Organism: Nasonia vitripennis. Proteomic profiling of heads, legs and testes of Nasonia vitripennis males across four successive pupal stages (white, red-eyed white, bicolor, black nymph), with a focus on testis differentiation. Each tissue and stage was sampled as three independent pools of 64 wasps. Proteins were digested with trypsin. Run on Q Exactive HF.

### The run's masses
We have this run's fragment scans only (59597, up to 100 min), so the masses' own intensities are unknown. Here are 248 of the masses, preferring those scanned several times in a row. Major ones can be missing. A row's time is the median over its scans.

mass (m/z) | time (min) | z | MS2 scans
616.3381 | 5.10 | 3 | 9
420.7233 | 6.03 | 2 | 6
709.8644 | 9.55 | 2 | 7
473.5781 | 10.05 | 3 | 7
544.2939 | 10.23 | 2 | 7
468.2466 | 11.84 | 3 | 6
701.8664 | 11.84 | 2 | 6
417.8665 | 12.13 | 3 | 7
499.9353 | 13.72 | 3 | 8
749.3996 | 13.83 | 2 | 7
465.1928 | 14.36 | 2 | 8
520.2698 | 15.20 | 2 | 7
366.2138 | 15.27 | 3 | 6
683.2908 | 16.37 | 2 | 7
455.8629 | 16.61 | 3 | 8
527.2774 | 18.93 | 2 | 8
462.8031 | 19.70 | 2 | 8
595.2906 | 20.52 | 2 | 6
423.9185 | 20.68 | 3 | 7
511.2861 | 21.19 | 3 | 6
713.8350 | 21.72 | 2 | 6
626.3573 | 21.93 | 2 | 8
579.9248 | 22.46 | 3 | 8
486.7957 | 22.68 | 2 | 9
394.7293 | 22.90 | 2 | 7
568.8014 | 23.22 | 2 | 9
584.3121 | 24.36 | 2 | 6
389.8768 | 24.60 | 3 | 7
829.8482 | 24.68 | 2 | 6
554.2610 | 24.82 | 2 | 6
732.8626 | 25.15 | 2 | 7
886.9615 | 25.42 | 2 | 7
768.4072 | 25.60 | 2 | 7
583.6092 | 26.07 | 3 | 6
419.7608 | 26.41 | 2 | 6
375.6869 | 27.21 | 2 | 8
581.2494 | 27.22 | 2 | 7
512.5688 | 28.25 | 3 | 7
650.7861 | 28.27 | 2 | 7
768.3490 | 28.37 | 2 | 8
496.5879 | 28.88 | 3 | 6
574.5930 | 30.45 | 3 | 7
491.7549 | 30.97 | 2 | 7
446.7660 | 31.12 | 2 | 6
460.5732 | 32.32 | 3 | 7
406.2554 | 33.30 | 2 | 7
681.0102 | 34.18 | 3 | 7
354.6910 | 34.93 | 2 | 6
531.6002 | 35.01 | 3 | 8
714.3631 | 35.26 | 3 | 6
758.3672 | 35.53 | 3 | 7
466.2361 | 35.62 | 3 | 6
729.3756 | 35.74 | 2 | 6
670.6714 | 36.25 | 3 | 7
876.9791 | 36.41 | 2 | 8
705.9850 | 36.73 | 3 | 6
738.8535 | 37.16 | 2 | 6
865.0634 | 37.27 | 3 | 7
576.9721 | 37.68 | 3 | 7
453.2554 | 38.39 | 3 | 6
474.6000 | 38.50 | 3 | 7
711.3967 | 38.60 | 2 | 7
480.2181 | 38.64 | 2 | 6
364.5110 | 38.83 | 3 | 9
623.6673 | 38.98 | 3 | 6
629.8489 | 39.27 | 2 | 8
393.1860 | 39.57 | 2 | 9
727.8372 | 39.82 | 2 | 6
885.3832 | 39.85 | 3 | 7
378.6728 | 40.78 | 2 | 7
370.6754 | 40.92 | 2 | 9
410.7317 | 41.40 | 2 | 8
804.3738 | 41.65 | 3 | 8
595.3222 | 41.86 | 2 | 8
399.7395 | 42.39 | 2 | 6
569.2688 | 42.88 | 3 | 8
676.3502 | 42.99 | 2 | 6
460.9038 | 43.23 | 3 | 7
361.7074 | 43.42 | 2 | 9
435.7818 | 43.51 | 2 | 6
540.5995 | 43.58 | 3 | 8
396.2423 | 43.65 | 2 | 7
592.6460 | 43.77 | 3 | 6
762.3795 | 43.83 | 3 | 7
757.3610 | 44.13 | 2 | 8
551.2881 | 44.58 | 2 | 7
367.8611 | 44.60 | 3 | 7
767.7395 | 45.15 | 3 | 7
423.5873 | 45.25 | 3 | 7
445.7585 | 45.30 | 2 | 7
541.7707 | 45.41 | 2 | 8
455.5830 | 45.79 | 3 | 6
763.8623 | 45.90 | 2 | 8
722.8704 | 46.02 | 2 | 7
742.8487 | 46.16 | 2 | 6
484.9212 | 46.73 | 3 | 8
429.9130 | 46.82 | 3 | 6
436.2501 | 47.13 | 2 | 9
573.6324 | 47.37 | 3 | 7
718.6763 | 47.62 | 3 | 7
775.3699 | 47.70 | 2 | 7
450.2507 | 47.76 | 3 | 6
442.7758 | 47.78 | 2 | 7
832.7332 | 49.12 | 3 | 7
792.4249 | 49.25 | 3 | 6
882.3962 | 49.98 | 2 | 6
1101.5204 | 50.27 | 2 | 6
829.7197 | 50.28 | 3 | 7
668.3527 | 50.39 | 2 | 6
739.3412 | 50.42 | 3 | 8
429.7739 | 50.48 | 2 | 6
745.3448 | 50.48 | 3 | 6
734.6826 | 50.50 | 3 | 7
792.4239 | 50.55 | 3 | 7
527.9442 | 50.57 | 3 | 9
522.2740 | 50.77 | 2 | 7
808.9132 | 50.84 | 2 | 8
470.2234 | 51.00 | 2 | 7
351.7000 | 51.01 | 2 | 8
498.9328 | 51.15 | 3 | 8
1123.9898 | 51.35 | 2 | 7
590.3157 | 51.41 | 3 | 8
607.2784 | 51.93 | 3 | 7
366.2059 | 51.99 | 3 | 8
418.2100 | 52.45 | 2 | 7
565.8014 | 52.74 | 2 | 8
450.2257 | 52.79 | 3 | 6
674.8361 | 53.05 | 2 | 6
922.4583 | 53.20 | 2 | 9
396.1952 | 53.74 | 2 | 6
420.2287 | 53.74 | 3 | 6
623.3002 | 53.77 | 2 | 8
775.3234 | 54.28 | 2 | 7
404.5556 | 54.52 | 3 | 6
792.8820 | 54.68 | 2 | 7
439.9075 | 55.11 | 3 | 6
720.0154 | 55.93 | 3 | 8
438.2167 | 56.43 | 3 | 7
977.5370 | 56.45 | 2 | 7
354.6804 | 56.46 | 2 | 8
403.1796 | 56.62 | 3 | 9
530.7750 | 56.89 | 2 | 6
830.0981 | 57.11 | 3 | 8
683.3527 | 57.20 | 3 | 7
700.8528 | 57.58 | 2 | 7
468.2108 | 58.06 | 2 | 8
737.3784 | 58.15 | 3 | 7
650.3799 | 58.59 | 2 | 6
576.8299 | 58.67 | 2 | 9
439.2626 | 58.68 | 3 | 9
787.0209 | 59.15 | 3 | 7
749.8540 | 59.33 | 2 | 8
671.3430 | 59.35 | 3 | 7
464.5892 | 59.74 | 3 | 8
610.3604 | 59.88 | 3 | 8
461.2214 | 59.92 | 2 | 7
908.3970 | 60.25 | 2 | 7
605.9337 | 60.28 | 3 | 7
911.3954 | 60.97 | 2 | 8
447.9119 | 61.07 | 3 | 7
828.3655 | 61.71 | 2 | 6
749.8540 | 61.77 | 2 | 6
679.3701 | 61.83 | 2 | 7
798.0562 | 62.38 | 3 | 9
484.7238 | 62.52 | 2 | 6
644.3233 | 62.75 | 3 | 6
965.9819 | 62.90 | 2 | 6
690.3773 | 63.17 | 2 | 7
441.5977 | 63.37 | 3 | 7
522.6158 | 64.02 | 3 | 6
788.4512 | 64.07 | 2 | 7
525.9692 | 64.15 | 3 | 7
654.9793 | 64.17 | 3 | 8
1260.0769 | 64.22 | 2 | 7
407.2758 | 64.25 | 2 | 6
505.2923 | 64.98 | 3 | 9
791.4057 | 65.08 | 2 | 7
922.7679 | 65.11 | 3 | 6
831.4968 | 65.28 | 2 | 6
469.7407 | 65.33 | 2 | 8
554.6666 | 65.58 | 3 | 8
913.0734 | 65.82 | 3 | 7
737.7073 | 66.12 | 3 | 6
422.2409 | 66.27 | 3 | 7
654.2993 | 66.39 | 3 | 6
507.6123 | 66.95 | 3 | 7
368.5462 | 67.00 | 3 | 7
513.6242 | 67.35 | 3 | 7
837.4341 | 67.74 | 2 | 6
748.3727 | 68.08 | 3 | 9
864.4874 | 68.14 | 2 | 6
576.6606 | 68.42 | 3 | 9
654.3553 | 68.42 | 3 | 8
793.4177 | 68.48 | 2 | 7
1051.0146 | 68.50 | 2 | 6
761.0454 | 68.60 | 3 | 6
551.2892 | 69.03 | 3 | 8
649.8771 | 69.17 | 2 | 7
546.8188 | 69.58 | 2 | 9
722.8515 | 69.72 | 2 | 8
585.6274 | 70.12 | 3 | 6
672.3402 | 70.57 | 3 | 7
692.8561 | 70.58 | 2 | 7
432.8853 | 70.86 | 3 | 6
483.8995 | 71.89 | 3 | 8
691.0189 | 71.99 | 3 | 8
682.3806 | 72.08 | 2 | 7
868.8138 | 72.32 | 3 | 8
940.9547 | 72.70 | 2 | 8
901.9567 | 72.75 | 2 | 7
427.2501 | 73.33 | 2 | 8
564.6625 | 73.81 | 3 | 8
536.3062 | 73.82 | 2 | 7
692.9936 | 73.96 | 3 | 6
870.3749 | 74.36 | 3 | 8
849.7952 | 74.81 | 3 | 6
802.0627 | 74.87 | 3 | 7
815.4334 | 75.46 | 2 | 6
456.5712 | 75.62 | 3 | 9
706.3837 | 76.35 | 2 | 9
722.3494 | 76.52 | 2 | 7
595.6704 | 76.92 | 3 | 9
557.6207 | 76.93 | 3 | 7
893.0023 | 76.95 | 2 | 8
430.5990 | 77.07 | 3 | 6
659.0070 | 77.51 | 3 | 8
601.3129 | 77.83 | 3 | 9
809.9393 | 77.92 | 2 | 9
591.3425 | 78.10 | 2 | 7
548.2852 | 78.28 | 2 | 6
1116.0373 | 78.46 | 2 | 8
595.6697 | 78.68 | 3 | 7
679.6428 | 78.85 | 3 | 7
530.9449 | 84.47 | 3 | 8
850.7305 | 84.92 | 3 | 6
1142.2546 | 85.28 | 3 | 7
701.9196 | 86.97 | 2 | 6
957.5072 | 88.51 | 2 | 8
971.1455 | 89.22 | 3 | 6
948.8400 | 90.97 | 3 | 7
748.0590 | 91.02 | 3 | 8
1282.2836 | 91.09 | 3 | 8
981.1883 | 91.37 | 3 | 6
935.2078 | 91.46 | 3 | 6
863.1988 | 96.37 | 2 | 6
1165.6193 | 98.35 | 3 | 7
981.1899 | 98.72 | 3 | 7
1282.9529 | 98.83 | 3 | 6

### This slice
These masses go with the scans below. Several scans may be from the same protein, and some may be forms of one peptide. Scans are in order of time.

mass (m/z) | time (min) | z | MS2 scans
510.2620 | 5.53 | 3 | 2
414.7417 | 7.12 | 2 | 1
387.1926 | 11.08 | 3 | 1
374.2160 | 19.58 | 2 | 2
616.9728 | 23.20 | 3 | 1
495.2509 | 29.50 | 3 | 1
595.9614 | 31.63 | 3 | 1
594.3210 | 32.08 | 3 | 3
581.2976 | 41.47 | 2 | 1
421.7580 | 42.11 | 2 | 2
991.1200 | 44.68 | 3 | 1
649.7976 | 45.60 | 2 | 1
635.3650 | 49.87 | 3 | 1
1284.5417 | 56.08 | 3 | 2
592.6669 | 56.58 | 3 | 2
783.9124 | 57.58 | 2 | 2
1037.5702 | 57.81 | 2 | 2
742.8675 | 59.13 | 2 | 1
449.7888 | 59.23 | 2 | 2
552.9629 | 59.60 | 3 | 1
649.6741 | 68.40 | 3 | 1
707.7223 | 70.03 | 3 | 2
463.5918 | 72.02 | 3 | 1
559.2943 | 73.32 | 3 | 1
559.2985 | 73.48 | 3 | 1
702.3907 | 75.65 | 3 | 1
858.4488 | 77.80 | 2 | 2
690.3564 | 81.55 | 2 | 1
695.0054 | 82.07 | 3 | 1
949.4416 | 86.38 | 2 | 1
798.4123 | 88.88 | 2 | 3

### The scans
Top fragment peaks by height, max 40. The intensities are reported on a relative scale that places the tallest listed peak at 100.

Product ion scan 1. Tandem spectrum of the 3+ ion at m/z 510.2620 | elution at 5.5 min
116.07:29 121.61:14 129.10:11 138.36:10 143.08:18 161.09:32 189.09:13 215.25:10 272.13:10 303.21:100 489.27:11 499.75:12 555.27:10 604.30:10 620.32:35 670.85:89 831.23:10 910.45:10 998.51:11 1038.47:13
Peptide: STTLQHEKDADKR 0.99
Interpreted peaks: y2 (303.21), y11++ (670.85), y10++ (620.32), a2 (161.09), b2 (189.09), y8++ (499.75), y8 (998.51), y5 (604.30), y9-NH3++ (555.27), b3-H2O (272.13)

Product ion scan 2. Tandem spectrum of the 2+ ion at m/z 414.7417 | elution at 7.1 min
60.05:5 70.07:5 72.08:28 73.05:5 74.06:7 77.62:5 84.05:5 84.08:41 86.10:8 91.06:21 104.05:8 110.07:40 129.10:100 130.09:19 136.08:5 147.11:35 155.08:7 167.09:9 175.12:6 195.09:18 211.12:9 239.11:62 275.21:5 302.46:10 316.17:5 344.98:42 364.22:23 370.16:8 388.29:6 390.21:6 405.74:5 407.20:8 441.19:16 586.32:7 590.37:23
Peptide: THMALKK 0.99
Interpreted peaks: y1-H2O (129.10), b2 (239.11), immonium K-NH3 (84.08), immonium H (110.07), y1 (147.11), y5 (590.37), y6++ (364.22), y1-NH3 (130.09), b4 (441.19), a2 (211.12), immonium M (104.05), immonium L/I (86.10), b3 (370.16), a1 (74.06), y3 (388.29), internal-MAL (316.17), parent-H2O++ (405.74), y2 (275.21)

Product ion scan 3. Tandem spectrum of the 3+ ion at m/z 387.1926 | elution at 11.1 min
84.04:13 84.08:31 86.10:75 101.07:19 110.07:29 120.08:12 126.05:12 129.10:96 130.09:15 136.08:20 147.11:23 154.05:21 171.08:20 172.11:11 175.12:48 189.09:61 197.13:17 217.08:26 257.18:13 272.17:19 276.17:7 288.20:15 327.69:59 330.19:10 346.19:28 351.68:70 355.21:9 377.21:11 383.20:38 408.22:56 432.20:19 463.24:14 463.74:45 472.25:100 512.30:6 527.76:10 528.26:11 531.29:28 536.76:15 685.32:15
Peptide: SEQIGGRPC(+57.02)R 0.99
Interpreted peaks: y8++ (472.25), immonium L/I (86.10), y6++ (351.68), a2 (189.09), y7++ (408.22), y1 (175.12), y8-NH3++ (463.74), b2 (217.08), immonium Q (101.07), y3 (432.20), y9++ (536.76), y6-NH3 (685.32), immonium E-H2O (84.04), y9-NH3++ (528.26), y9-H2O++ (527.76)

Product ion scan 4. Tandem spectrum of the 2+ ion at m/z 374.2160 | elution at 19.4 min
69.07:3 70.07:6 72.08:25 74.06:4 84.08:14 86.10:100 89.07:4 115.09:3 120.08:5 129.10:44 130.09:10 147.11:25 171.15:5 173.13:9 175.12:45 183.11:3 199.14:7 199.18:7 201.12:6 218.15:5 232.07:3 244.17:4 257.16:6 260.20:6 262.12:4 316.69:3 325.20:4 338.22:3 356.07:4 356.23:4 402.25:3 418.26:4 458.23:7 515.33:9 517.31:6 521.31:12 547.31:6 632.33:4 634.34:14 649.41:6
Peptide: ISESLAK 0.90 / LSESLAK 0.05
Interpreted peaks (top candidate): immonium L/I (86.10), y1-H2O (129.10), y1 (147.11), immonium K-NH3 (84.08), y6 (634.34), y1-NH3 (130.09), a2 (173.13), b2 (201.12), y5 (547.31), y2 (218.15), y4 (418.26), b2-H2O (183.11)

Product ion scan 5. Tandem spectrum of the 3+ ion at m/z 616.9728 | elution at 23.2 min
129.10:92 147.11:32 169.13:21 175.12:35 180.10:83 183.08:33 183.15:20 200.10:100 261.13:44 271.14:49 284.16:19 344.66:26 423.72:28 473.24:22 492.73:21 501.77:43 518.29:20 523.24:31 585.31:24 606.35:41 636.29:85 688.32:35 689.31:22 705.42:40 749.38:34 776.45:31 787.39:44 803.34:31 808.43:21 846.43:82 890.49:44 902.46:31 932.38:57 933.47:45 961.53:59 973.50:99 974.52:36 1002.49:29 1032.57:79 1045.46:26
Peptide: not identified
Seems to contain ions of: AQAANAVSTVATK, charge 2, m/z 616.34; its peaks: y1 (147.11), b2 (200.10), b3 (271.14), y6 (606.35), y7 (705.42), y8 (776.45), y9 (890.49), y10 (961.53), y11 (1032.57)

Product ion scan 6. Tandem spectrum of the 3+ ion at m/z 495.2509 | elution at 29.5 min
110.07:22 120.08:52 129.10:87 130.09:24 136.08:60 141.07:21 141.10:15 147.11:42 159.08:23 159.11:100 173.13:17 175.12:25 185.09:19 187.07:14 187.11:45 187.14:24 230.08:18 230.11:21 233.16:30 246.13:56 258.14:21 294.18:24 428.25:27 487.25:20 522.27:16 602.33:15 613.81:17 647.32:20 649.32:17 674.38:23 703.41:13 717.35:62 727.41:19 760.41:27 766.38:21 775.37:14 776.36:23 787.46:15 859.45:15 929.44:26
Peptide: SVAPSIYGATDM(+15.99)KK 0.90
Interpreted peaks: a2 (159.11), y1-H2O (129.10), immonium Y (136.08), b2 (187.11), y1 (147.11), y8 (929.44), y1-NH3 (130.09), b3 (258.14), internal-GAT (230.11), y7 (766.38), y12++ (649.32), y11++ (613.81)

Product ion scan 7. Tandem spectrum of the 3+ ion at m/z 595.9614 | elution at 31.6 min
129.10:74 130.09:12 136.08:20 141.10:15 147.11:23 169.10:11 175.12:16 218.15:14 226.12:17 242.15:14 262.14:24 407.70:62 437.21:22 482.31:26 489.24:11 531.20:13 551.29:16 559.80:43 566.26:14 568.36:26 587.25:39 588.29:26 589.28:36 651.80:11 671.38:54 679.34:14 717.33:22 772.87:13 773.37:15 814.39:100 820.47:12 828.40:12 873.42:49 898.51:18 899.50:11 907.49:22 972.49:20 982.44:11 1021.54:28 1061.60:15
Peptide: LQELHDHVPQGEMPR 0.99
Interpreted peaks: y7 (814.39), y7++ (407.70), b7 (873.42), y5 (589.28), b7++ (437.21), y6 (717.33), b8 (972.49), y1 (175.12), y13++ iso1 (773.37), b2 (242.15), y13++ (772.87), y11++ (651.80)

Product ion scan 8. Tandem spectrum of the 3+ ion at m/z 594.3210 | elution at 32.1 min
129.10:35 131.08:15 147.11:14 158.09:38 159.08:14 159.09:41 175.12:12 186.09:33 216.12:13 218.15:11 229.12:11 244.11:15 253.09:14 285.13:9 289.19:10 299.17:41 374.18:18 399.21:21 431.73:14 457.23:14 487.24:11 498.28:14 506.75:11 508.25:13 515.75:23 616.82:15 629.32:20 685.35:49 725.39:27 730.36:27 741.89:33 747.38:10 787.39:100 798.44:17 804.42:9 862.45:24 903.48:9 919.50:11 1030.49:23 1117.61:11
Peptide: NALIHDGVVHGLHEAAK 0.99
Interpreted peaks: y13++ (685.35), b3 (299.17), a2 (158.09), y1-H2O (129.10), b2 (186.09), y14++ (741.89), y7 (725.39), y8 (862.45), y15++ (798.44), y12++ (616.82), y8++ (431.73), y1 (147.11), internal-HD (253.09), b9 (919.50), y2 (218.15), y11 (1117.61), y3 (289.19)
Further peaks fit a co-eluting peptide: SAGWGTMVSHR, charge 2, m/z 594.78; its peaks: b2 (159.08), y1 (175.12), y3 (399.21), y4 (498.28), y5 (629.32), y6 (730.36), y7 (787.39), y9 (1030.49)

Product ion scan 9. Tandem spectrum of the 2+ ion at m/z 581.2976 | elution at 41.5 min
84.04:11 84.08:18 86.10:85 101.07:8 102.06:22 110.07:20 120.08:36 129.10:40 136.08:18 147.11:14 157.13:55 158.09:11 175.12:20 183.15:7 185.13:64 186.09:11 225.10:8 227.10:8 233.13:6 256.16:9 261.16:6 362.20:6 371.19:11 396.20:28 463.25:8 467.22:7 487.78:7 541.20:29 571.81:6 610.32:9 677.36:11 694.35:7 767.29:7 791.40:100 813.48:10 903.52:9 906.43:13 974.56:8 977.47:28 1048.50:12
Peptide: LAADPNLYER 0.99
Interpreted peaks: y6 (791.40), immonium L/I (86.10), b2 (185.13), a2 (157.13), y8 (977.47), y6++ (396.20), immonium E (102.06), y1 (175.12), immonium Y (136.08), y7 (906.43), y9 (1048.50), b4 (371.19), immonium E-H2O (84.04), b7-H2O (677.36), y1-NH3 (158.09), b3 (256.16), y3 (467.22), y5 (694.35)

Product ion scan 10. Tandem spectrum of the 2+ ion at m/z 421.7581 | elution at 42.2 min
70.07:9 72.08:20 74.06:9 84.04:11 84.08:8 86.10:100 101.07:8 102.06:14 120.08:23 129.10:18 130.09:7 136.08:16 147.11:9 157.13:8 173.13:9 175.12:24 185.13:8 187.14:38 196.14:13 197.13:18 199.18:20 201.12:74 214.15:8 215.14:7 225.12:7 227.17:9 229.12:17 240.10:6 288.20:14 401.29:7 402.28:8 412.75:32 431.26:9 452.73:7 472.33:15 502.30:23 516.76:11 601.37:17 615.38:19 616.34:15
Peptide: QLEAIIR 0.98
Interpreted peaks: immonium L/I (86.10), parent-H2O++ (412.75), y1 (175.12), y5 (601.37), y4 (472.33), y2 (288.20), immonium E (102.06), immonium E-H2O (84.04), a1 (101.07), a2 (214.15), y3 (401.29), b2-NH3 (225.12)

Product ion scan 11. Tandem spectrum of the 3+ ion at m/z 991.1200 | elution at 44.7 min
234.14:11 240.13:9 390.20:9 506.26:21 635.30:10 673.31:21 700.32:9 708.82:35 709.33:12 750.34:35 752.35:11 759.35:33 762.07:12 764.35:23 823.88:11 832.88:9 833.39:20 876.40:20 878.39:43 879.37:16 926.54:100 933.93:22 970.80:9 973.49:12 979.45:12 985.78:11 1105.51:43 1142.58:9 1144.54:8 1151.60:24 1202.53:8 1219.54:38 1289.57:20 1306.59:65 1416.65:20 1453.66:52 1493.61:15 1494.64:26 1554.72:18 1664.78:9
Peptide: KEEIDHGSTFSNATFSNLNNEESNASK isolated at M+1 0.99
Interpreted peaks: y12 (1306.59), y13 (1453.66), y10 (1105.51), y8 (878.39), y11 (1219.54), b13++ (708.82), b14-H2O++ (750.34), b14++ (759.35), y7 (764.35), y5 (506.26), b12++ (673.31), b15++ iso1 (833.39), y12-NH3 (1289.57), b16++ (876.40), b13 (1416.65), y14 (1554.72), b8-NH3 (879.37), b9-H2O (979.45), y2 (234.14), b6 (752.35), b15-H2O++ (823.88), y6 (635.30), b15 (1664.78), b13-NH3++ (700.32), b2-H2O (240.13), b15++ (832.88), b10 (1144.54), y11-NH3 (1202.53)

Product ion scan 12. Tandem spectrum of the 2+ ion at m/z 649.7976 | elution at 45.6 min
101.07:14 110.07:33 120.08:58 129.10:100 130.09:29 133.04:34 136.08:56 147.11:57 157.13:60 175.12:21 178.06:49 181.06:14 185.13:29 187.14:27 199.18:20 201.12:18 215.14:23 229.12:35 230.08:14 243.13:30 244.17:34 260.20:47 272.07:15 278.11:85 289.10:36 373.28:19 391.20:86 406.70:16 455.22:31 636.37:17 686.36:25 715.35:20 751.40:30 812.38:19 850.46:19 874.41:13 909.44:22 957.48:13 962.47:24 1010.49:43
Peptide: C(+57.02)QC(+57.02)VDFQTLK 0.99
Interpreted peaks: y1-H2O (129.10), immonium F (120.08), y1 (147.11), y2 (260.20), y8 (1010.49), b2 (289.10), a1 (133.04), y1-NH3 (130.09), y7 (850.46), y5 (636.37), b2-NH3 (272.07), immonium Q (101.07)

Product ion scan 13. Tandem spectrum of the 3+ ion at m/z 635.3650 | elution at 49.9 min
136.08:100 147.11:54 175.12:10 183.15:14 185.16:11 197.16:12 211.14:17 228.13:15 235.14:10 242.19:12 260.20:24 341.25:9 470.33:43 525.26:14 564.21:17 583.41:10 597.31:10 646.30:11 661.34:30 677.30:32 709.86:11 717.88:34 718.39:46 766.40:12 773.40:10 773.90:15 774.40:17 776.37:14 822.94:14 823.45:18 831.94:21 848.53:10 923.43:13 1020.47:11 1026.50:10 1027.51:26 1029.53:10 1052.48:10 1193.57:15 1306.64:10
Peptide: KLVQALC(+57.02)NEHQIPLIK 0.99
Interpreted peaks: y1 (147.11), y12++ (718.39), y4 (470.33), b12++ (717.88), b11++ (661.34), y2 (260.20), y14++ (831.94), b14++ iso1 (823.45), internal-IP (211.14), y13-NH3++ iso1 (774.40), internal-VQ (228.13), y13-NH3++ (773.90), b14++ (822.94), internal-IP-CO (183.15), b2 (242.19), b13++ (766.40), y12-NH3++ (709.86), b10++ (597.31), y5 (583.41), y7 (848.53), b3 (341.25)
Further peaks fit a co-eluting peptide: GRKPAEITEFVLDNC(+57.02)R, charge 3, m/z 635.66; its peaks: y1 (175.12), y4 (564.21), y5 (677.30), y6 (776.37), y7 (923.43), y8 (1052.48)

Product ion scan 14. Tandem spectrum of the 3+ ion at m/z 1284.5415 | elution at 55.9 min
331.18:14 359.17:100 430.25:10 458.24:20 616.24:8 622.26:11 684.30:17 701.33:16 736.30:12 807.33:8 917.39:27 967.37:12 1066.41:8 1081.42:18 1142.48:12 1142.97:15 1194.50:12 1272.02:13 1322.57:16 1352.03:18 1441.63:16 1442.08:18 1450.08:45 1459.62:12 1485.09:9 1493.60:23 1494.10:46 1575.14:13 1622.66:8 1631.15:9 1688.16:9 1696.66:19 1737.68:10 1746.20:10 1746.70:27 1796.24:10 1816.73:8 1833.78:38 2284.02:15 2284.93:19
Peptide: not identified

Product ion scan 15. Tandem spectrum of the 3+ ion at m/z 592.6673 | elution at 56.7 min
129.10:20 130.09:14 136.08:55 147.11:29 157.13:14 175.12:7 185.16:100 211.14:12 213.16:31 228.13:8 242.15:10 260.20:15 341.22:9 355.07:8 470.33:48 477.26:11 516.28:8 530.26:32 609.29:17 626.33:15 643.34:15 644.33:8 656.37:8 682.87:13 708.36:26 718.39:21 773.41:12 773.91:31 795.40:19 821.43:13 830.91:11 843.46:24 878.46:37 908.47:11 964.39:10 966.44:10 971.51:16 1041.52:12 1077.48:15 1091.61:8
Relative to scan 13, the neutral mass is about 128.09 Da lighter. Recurring here: scan 13's y1, y2, y4 and y12++. Shifted by that mass: that scan's b3 to 213.16 (b2 here).
Peptide: LVQALC(+57.02)NEHQIPLIK 0.99
Interpreted peaks: a2 (185.16), y4 (470.33), y13-NH3++ (773.91), b2 (213.16), y1 (147.11), y12++ (718.39), y1-H2O (129.10), y10++ (626.33), y2 (260.20), y1-NH3 (130.09), y11++ (682.87), internal-IP (211.14), y13-H2O++ (773.41), internal-QI (242.15), b3 (341.22), y9 (1091.61), internal-VQ (228.13)

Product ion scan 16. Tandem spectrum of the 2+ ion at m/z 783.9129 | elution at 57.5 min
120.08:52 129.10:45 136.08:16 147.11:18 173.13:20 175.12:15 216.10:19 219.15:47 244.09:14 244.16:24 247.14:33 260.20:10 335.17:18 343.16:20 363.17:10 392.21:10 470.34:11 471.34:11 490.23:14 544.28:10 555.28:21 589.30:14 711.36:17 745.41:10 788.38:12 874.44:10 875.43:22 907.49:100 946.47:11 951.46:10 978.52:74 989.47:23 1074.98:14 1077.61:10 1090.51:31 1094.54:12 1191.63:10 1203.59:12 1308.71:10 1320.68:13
Peptide: FVENVAPVGVYTSGK 0.99
Interpreted peaks: y9 (907.49), y10 (978.52), immonium F (120.08), a2 (219.15), y1-H2O (129.10), b2 (247.14), y5 (555.28), internal-VEN (343.16), y1 (147.11), y7 (711.36), immonium Y (136.08), b5 (589.30), internal-EN (244.09), b4 (490.23), y13 (1320.68), y12 (1191.63), y4 (392.21)
Further peaks fit a co-eluting peptide: TGGFLTNSGDVNLDR, charge 2, m/z 783.38; its peaks: y1 (175.12), b3 (216.10), b4 (363.17), y7 (788.38), y8 (875.43), y9 (989.47), y10 (1090.51), y11 (1203.59)

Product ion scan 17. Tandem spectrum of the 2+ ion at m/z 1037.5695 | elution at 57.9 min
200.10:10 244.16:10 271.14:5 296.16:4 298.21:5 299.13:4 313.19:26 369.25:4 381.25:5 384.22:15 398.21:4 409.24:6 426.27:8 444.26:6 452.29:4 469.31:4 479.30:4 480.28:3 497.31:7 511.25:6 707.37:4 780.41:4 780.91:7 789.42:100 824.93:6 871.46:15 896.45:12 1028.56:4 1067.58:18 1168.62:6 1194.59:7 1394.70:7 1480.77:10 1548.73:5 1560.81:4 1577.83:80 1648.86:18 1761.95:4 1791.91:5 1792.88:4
Peptide: QALIAPPTNTPVPASTAPATR 0.90
Interpreted peaks: y16++ (789.42), y16 (1577.83), b3 (313.19), y11 (1067.58), y17 (1648.86), y9 (871.46), y15 (1480.77), b2 (200.10), b4 (426.27), b5 (497.31), y16-NH3++ (780.91), b4-NH3 (409.24), y17++ (824.93), y4 (444.26), y12 (1168.62), internal-PPTNT (511.25), internal-ALI (298.21), y16-H2O++ (780.41), b5-H2O (479.30), y16-NH3 (1560.81), internal-ALIA (369.25), a5 (469.31), parent-H2O++ (1028.56), y18 (1761.95), b3-NH3 (296.16), b5-NH3 (480.28)

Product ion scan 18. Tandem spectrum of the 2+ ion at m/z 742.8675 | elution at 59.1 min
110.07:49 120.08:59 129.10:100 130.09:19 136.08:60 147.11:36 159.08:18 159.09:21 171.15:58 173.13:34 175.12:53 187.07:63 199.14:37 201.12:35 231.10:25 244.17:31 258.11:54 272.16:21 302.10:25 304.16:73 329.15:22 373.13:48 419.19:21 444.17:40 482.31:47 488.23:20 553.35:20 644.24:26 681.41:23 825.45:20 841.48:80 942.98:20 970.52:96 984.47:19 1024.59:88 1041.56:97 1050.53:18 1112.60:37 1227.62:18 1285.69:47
Peptide: ADADAAEVPLIDER 0.99
Interpreted peaks: y9 (1041.56), y8 (970.52), y7 (841.48), y2 (304.16), b2 (187.07), b3 (258.11), y1 (175.12), b4 (373.13), b5 (444.17), y10 (1112.60), b7 (644.24), internal-DAD (302.10), internal-ADAA (329.15), y3 (419.19), y11 (1227.62), a2 (159.08)

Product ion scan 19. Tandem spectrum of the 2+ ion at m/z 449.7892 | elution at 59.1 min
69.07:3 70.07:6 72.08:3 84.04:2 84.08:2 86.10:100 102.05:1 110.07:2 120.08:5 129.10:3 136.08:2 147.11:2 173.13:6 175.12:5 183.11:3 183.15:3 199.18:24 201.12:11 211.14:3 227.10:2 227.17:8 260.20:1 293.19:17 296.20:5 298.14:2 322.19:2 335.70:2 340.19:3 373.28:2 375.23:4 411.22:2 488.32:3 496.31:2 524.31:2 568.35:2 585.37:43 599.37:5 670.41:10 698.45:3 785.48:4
Peptide: ISIPITVR 0.99
Interpreted peaks: immonium L/I (86.10), y5 (585.37), y5++ (293.19), b2 (201.12), immonium P (70.07), a2 (173.13), b3-H2O (296.20), y1 (175.12), y3 (375.23), y7 (785.48), y6 (698.45), immonium V (72.08), b2-H2O (183.11), internal-IP-CO (183.15), internal-IP (211.14), y4 (488.32)
Further peaks fit a co-eluting peptide: IIAPELLK, charge 2, m/z 448.79; its peaks: y1 (147.11), b2 (227.17), y2 (260.20), y3 (373.28), b5 (524.31), y5 (599.37), y6 (670.41)

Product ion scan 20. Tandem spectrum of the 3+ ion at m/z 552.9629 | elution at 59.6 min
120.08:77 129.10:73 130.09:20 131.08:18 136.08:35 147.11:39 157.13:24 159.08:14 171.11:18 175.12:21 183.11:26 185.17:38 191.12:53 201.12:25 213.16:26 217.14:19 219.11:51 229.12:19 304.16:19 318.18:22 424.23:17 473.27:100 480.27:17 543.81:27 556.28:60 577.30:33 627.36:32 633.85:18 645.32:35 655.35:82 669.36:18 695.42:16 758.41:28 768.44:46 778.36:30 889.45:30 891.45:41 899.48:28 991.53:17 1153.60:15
Peptide: RGDINVLMLGDPGTAK 0.90
Interpreted peaks: y5 (473.27), b6 (655.35), y1-H2O (129.10), b5 (556.28), b7 (768.44), y1 (147.11), y7 (645.32), a6 (627.36), y9 (889.45), y8 (758.41), b8 (899.48), y2-NH3 (201.12), y1-NH3 (130.09), b4-H2O (424.23)

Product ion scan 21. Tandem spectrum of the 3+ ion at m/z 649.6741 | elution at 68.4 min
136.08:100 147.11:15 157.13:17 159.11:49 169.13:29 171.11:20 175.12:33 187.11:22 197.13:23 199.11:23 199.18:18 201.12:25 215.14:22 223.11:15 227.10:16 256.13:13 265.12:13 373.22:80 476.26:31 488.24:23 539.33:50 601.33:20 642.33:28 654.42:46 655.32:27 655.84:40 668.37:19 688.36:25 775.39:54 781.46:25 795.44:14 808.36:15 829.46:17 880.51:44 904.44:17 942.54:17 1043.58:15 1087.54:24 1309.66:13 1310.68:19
Peptide: KLGLEIPEYESSLDPTR 0.99
Interpreted peaks: immonium Y (136.08), y3 (373.22), y7 (775.39), b6 (654.42), b8 (880.51), y1 (175.12), internal-SL (201.12), y6 (688.36), y4 (488.24), internal-PT (199.11), internal-LG (171.11), y5 (601.33), y8 (904.44), internal-PE (227.10), b9 (1043.58)

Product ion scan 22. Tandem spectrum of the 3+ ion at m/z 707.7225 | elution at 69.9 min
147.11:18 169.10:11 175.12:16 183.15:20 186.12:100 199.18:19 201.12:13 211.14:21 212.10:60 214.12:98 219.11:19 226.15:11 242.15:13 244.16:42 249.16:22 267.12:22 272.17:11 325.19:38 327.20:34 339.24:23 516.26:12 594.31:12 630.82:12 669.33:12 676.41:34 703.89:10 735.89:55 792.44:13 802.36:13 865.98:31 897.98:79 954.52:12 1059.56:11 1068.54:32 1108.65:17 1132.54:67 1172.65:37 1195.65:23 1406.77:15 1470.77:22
Peptide: NVIPNIPIKPGLEGYPM(+15.99)PR 0.99
Interpreted peaks: a2 (186.12), b2 (214.12), y16++ (897.98), y10 (1132.54), internal-PN (212.10), y13++ (735.89), internal-IPN (325.19), b3 (327.20), y10-CH4SO (1068.54), y16-CH4SO++ (865.98), internal-PIK (339.24), y13 (1470.77), internal-IP (211.14), internal-IP-CO (183.15), y1 (175.12), y13-CH4SO (1406.77), y14++ (792.44), y17++ (954.52), y4 (516.26), y11++ (630.82), internal-KP (226.15), y2 (272.17), y13-CH4SO++ (703.89)

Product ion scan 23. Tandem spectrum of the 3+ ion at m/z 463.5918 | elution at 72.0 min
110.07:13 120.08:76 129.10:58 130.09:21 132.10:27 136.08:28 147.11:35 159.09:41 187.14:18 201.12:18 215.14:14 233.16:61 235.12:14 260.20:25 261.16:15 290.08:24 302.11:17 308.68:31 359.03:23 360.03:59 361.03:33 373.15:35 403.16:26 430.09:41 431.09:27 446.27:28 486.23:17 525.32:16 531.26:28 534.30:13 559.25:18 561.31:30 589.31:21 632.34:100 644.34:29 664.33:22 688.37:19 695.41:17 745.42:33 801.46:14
Peptide: LKC(+57.02)ELLADWIK 0.99
Interpreted peaks: y5 (632.34), y1-H2O (129.10), immonium W (159.09), y1 (147.11), internal-ADW (373.15), y6 (745.42), y4 (561.31), b5 (644.34), b4 (531.26), y3 (446.27), internal-C(+57.02)EL (403.16), y2 (260.20), y1-NH3 (130.09), internal-LADW (486.23)

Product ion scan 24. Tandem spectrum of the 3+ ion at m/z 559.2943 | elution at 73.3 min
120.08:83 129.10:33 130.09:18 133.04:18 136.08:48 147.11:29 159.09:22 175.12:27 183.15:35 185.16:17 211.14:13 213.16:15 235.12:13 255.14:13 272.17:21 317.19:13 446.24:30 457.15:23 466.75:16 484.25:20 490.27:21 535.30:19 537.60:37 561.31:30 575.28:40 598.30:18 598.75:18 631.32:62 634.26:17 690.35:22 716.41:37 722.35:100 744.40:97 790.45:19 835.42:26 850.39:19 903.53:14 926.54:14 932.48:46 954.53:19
Peptide: RPTEFLPIFEEAAR 0.90
Interpreted peaks: y6 (722.35), b6 (744.40), immonium F (120.08), b5 (631.32), y8 (932.48), y5 (575.28), a6 (716.41), internal-LP-CO (183.15), y4 (446.24), y1 (175.12), y7 (835.42), b4 (484.25), b8 (954.53), y8++ (466.75), a8 (926.54), internal-LP (211.14), y3 (317.19)
Further peaks fit a co-eluting peptide: HPFDLTLC(+57.02)EAAFPR, charge 3, m/z 558.61; its peaks: b2 (235.12), y2 (272.17), y4 (490.27), y5 (561.31), y6 (690.35), y7 (850.39)

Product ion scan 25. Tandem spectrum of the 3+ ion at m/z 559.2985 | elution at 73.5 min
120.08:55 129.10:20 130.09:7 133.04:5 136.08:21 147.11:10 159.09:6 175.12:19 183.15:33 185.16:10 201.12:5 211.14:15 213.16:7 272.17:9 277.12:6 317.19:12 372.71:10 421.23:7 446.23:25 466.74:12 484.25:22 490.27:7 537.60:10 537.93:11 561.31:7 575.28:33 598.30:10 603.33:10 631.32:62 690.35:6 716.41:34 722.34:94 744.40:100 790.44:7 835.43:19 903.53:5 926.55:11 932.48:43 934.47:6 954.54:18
The same precursor as scan 24 and at about the same time. The peaks in common include that scan's y1, y3, y4, y5, y6, y7, y8 and y8++.
Peptide: RPTEFLPIFEEAAR 0.99
Interpreted peaks: b6 (744.40), y6 (722.34), b5 (631.32), immonium F (120.08), y8 (932.48), a6 (716.41), y5 (575.28), internal-LP-CO (183.15), y4 (446.23), b4 (484.25), y7 (835.43), y1 (175.12), b8 (954.54), internal-LP (211.14), y3 (317.19), y8++ (466.74), a8 (926.55), b6++ (372.71), a5 (603.33), b7++ (421.23), internal-EF (277.12)

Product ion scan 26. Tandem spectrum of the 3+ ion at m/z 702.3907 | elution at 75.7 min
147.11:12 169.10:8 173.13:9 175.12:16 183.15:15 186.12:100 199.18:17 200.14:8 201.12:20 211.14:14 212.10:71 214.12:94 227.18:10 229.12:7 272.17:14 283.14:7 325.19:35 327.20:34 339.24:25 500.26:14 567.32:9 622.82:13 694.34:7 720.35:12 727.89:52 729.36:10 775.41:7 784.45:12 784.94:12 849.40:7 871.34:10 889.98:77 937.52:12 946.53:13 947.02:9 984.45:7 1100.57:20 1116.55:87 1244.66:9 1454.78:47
Relative to scan 22, the neutral mass is about 16.00 Da lighter. Recurring here: scan 22's b2, b3, y1 and y2. Shifted by that mass, divided by the ion's charge: scan 22's y4 to 500.26, y10 to 1116.55, y11++ to 622.82, y13 to 1454.78, y13++ to 727.89.
Peptide: NVIPNIPIKPGLEGYPMPR 0.99
Interpreted peaks: a2 (186.12), b2 (214.12), y10 (1116.55), y16++ (889.98), internal-PN (212.10), y13++ (727.89), y13 (1454.78), internal-IPN (325.19), b3 (327.20), internal-PIK (339.24), y1 (175.12), internal-IP-CO (183.15), y2 (272.17), internal-IP (211.14), y4 (500.26), y17++ (946.53), y11++ (622.82), y6 (720.35), y17-H2O++ (937.52), y7 (849.40)

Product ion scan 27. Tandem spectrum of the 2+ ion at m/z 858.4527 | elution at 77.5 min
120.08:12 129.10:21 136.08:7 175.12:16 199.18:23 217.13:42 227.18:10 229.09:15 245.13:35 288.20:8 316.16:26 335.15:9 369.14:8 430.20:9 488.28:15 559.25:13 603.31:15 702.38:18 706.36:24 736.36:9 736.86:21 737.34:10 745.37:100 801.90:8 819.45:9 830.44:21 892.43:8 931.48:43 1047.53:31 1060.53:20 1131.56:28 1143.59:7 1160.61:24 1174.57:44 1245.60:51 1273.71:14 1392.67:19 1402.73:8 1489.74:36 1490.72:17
Peptide: LLPFANETQVDEALR 0.99
Interpreted peaks: y13++ (745.37), y11 (1245.60), y10 (1174.57), y8 (931.48), internal-PF-CO (217.13), y13 (1489.74), internal-PF (245.13), internal-PFA (316.16), a2 (199.18), y7 (830.44), y13-NH3++ (736.86), y9 (1060.53), y12 (1392.67), y6 (702.38), y1 (175.12), y5 (603.31), y4 (488.28), internal-PFANE (559.25), immonium F (120.08), b2 (227.18), y13-H2O++ (736.36), internal-PFAN (430.20), y14++ (801.90), y2 (288.20)

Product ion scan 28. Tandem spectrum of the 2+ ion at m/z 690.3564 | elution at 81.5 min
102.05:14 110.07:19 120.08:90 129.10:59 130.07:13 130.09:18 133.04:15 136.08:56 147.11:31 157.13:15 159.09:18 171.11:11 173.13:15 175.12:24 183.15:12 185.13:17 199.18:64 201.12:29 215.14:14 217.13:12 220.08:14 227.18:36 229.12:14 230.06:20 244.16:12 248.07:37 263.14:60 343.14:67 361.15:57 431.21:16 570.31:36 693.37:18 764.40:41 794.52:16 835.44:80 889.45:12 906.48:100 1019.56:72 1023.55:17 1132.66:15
Peptide: C(+57.02)SILAAANSIFGR 0.99
Interpreted peaks: y9 (906.48), immonium F (120.08), y8 (835.44), y10 (1019.56), b3-H2O (343.14), internal-IL-CO (199.18), b3 (361.15), y7 (764.40), b2 (248.07), internal-IL (227.18), internal-SI (201.12), y1 (175.12), b2-H2O (230.06), y6 (693.37), internal-LA (185.13), internal-LA-CO (157.13), a1 (133.04), y11 (1132.66), internal-SI-CO (173.13), a2 (220.08), y9-NH3 (889.45)

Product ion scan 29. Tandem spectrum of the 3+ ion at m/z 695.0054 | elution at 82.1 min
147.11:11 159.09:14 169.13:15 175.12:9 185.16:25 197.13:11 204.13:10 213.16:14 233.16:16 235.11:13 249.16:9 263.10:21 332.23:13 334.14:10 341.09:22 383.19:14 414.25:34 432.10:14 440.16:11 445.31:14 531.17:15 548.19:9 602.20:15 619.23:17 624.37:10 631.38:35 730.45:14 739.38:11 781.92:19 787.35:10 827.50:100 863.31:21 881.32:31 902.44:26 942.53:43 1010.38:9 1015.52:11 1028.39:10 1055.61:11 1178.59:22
Peptide: QC(+57.02)C(+57.02)VAFDFLDPVADLKGK 0.99
Interpreted peaks: y8 (827.50), y9 (942.53), y6 (631.38), y8++ (414.25), b7 (881.32), internal-FD (263.10), b5 (619.23), b5-NH3 (602.20), internal-PV-CO (169.13), b4-NH3 (531.17), b3-NH3 (432.10), y7 (730.45), internal-DPVA (383.19), y4 (445.31), y3 (332.23), internal-FD-CO (235.11), y10 (1055.61), internal-PV (197.13), y1 (147.11), internal-PVADLK (624.37), y2 (204.13), internal-AFD (334.14), b8 (1028.39), b4 (548.19), b8-H2O (1010.38)

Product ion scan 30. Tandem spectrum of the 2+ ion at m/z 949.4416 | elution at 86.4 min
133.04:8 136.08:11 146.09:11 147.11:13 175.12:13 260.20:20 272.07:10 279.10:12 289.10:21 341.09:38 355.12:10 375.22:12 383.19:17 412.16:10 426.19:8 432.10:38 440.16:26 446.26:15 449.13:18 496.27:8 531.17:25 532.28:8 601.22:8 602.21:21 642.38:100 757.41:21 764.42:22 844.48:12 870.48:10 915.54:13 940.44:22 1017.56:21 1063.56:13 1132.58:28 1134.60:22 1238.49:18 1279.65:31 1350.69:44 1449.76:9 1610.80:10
Relative to scan 29, the neutral mass is about 185.13 Da lighter. The peaks in common include that scan's y1. Shifted by that mass: that scan's y6 to 446.26 (y4 here), y8 to 642.38 (y6 here), y9 to 757.41 (y7 here), y10 to 870.48 (y8 here).
Peptide: QC(+57.02)C(+57.02)VAFDFLDPVADLK 0.99
Interpreted peaks: y6 (642.38), y12 (1350.69), b3-NH3 (432.10), y11 (1279.65), y10 (1132.58), b4-NH3 (531.17), parent-H2O++ (940.44), y7 (757.41), b2 (289.10), y9 (1017.56), b5-NH3 (602.21), y2 (260.20), b3 (449.13), b10-H2O (1238.49), internal-DPVA (383.19), y4 (446.26), y1 (147.11), y3 (375.22), b2-NH3 (272.07), y8 (870.48), y13 (1449.76), b5-H2O (601.22), immonium C(cam) (133.04)

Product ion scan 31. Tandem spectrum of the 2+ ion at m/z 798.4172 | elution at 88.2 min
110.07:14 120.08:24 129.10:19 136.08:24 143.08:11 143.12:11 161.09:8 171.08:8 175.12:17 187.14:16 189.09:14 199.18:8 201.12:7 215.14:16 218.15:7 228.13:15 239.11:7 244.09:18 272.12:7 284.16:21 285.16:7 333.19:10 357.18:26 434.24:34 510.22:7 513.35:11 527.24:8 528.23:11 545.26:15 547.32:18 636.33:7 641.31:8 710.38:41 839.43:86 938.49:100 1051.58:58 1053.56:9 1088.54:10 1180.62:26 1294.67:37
Peptide: STLNELVEYITTGR 0.99
Interpreted peaks: y8 (938.49), y7 (839.43), y9 (1051.58), y6 (710.38), y11 (1294.67), y4 (434.24), internal-LNE (357.18), y10 (1180.62), immonium Y (136.08), b3-H2O (284.16), internal-NE (244.09), y5 (547.32), y1 (175.12), internal-TL (215.14), internal-TL-CO (187.14), internal-LN (228.13), b5 (545.26), b2 (189.09), b5-NH3 (528.23), y3 (333.19), b5-H2O (527.24), b2-H2O (171.08), a2 (161.09), b6-NH3 (641.31)

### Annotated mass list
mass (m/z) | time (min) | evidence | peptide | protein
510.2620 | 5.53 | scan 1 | STTLQHEKDADKR | DNA replication licensing factor MCM5 (A0A7M7G2N5)
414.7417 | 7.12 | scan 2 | THMALKK | protein acetyllysine N-acetyltransferase (A0A7M7QQM5)
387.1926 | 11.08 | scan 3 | SEQIGGRPC(+57.02)R | protein acetyllysine N-acetyltransferase (A0A7M7QQM5)
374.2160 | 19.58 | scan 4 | ISESLAK | DNA replication licensing factor MCM5 (A0A7M7G2N5)
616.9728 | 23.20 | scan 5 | unlabelled | -
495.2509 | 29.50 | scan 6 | SVAPSIYGATDM(+15.99)KK | DNA replication licensing factor MCM5 (A0A7M7G2N5)
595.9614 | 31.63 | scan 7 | LQELHDHVPQGEMPR | DNA replication licensing factor MCM5 (A0A7M7G2N5)
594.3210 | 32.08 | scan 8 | NALIHDGVVHGLHEAAK | 40S ribosomal protein S12 (A0A7M7LM97)
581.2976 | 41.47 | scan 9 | LAADPNLYER | DNA replication licensing factor MCM5 (A0A7M7G2N5)
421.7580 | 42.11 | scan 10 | QLEAIIR | DNA replication licensing factor MCM5 (A0A7M7G2N5)
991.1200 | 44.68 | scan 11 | KEEIDHGSTFSNATFSNLNNEESNASK isolated at M+1 | protein acetyllysine N-acetyltransferase (A0A7M7QQM5)
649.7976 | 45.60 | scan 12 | C(+57.02)QC(+57.02)VDFQTLK | DNA replication licensing factor MCM5 (A0A7M7G2N5)
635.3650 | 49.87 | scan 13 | KLVQALC(+57.02)NEHQIPLIK | 40S ribosomal protein S12 (A0A7M7LM97)
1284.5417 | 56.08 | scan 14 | unlabelled | -
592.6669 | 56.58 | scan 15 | LVQALC(+57.02)NEHQIPLIK | 40S ribosomal protein S12 (A0A7M7LM97)
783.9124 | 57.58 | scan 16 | FVENVAPVGVYTSGK | DNA replication licensing factor MCM5 (A0A7M7G2N5)
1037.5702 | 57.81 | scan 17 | QALIAPPTNTPVPASTAPATR | Serine/threonine protein phosphatase 2A regulatory subunit (A0A7M7QXB1)
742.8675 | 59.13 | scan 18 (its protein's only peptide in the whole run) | ADADAAEVPLIDER | Queuosine 5'-phosphate N-glycosylase/hydrolase (A0A7M7TAE3) (rests on one peptide)
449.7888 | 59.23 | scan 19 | ISIPITVR | DNA replication licensing factor MCM5 (A0A7M7G2N5)
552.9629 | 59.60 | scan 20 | RGDINVLMLGDPGTAK | DNA replication licensing factor MCM5 (A0A7M7G2N5)
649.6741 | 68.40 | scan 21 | KLGLEIPEYESSLDPTR | protein acetyllysine N-acetyltransferase (A0A7M7QQM5)
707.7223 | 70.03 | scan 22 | NVIPNIPIKPGLEGYPM(+15.99)PR | DNA replication licensing factor MCM5 (A0A7M7G2N5)
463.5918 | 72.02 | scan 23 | LKC(+57.02)ELLADWIK | protein acetyllysine N-acetyltransferase (A0A7M7QQM5)
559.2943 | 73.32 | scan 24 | RPTEFLPIFEEAAR | DNA replication licensing factor MCM5 (A0A7M7G2N5)
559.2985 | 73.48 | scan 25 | RPTEFLPIFEEAAR | DNA replication licensing factor MCM5 (A0A7M7G2N5)
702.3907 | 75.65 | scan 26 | NVIPNIPIKPGLEGYPMPR | DNA replication licensing factor MCM5 (A0A7M7G2N5)
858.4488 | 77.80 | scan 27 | LLPFANETQVDEALR | DNA replication licensing factor MCM5 (A0A7M7G2N5)
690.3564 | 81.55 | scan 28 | C(+57.02)SILAAANSIFGR | DNA replication licensing factor MCM5 (A0A7M7G2N5)
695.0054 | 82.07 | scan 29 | QC(+57.02)C(+57.02)VAFDFLDPVADLKGK | Serine/threonine protein phosphatase 2A regulatory subunit (A0A7M7QXB1)
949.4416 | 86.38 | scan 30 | QC(+57.02)C(+57.02)VAFDFLDPVADLK | Serine/threonine protein phosphatase 2A regulatory subunit (A0A7M7QXB1)
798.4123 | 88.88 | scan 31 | STLNELVEYITTGR | Serine/threonine protein phosphatase 2A regulatory subunit (A0A7M7QXB1)

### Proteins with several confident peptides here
- Scans 1, 4, 6, 7, 9, 10, 12, 16, 19, 20, 22, 24, 25, 26, 27 and 28: 14 peptides of DNA replication licensing factor MCM5 (100116070, A0A7M7G2N5). These scans cover residues 87-100, 173-191, 215-239, 326-335, 339-352, 373-388, 394-408, 483-495, 594-628 and 631-645 of its 737 residues.
- Scans 2, 3, 11, 21 and 23: 5 peptides of protein acetyllysine N-acetyltransferase (100113582, A0A7M7QQM5). These scans cover residues 32-42, 94-100, 168-177, 267-283 and 349-375 of its 403 residues.
- Scans 8, 13 and 15: 3 peptides of 40S ribosomal protein S12 (100114141, A0A7M7LM97). These scans cover residues 30-46 and 69-84 of its 140 residues.
- Scans 17, 29, 30 and 31: 4 peptides of Serine/threonine protein phosphatase 2A regulatory subunit (A0A7M7QXB1). These scans cover residues 63-80, 85-98 and 453-473 of its 476 residues.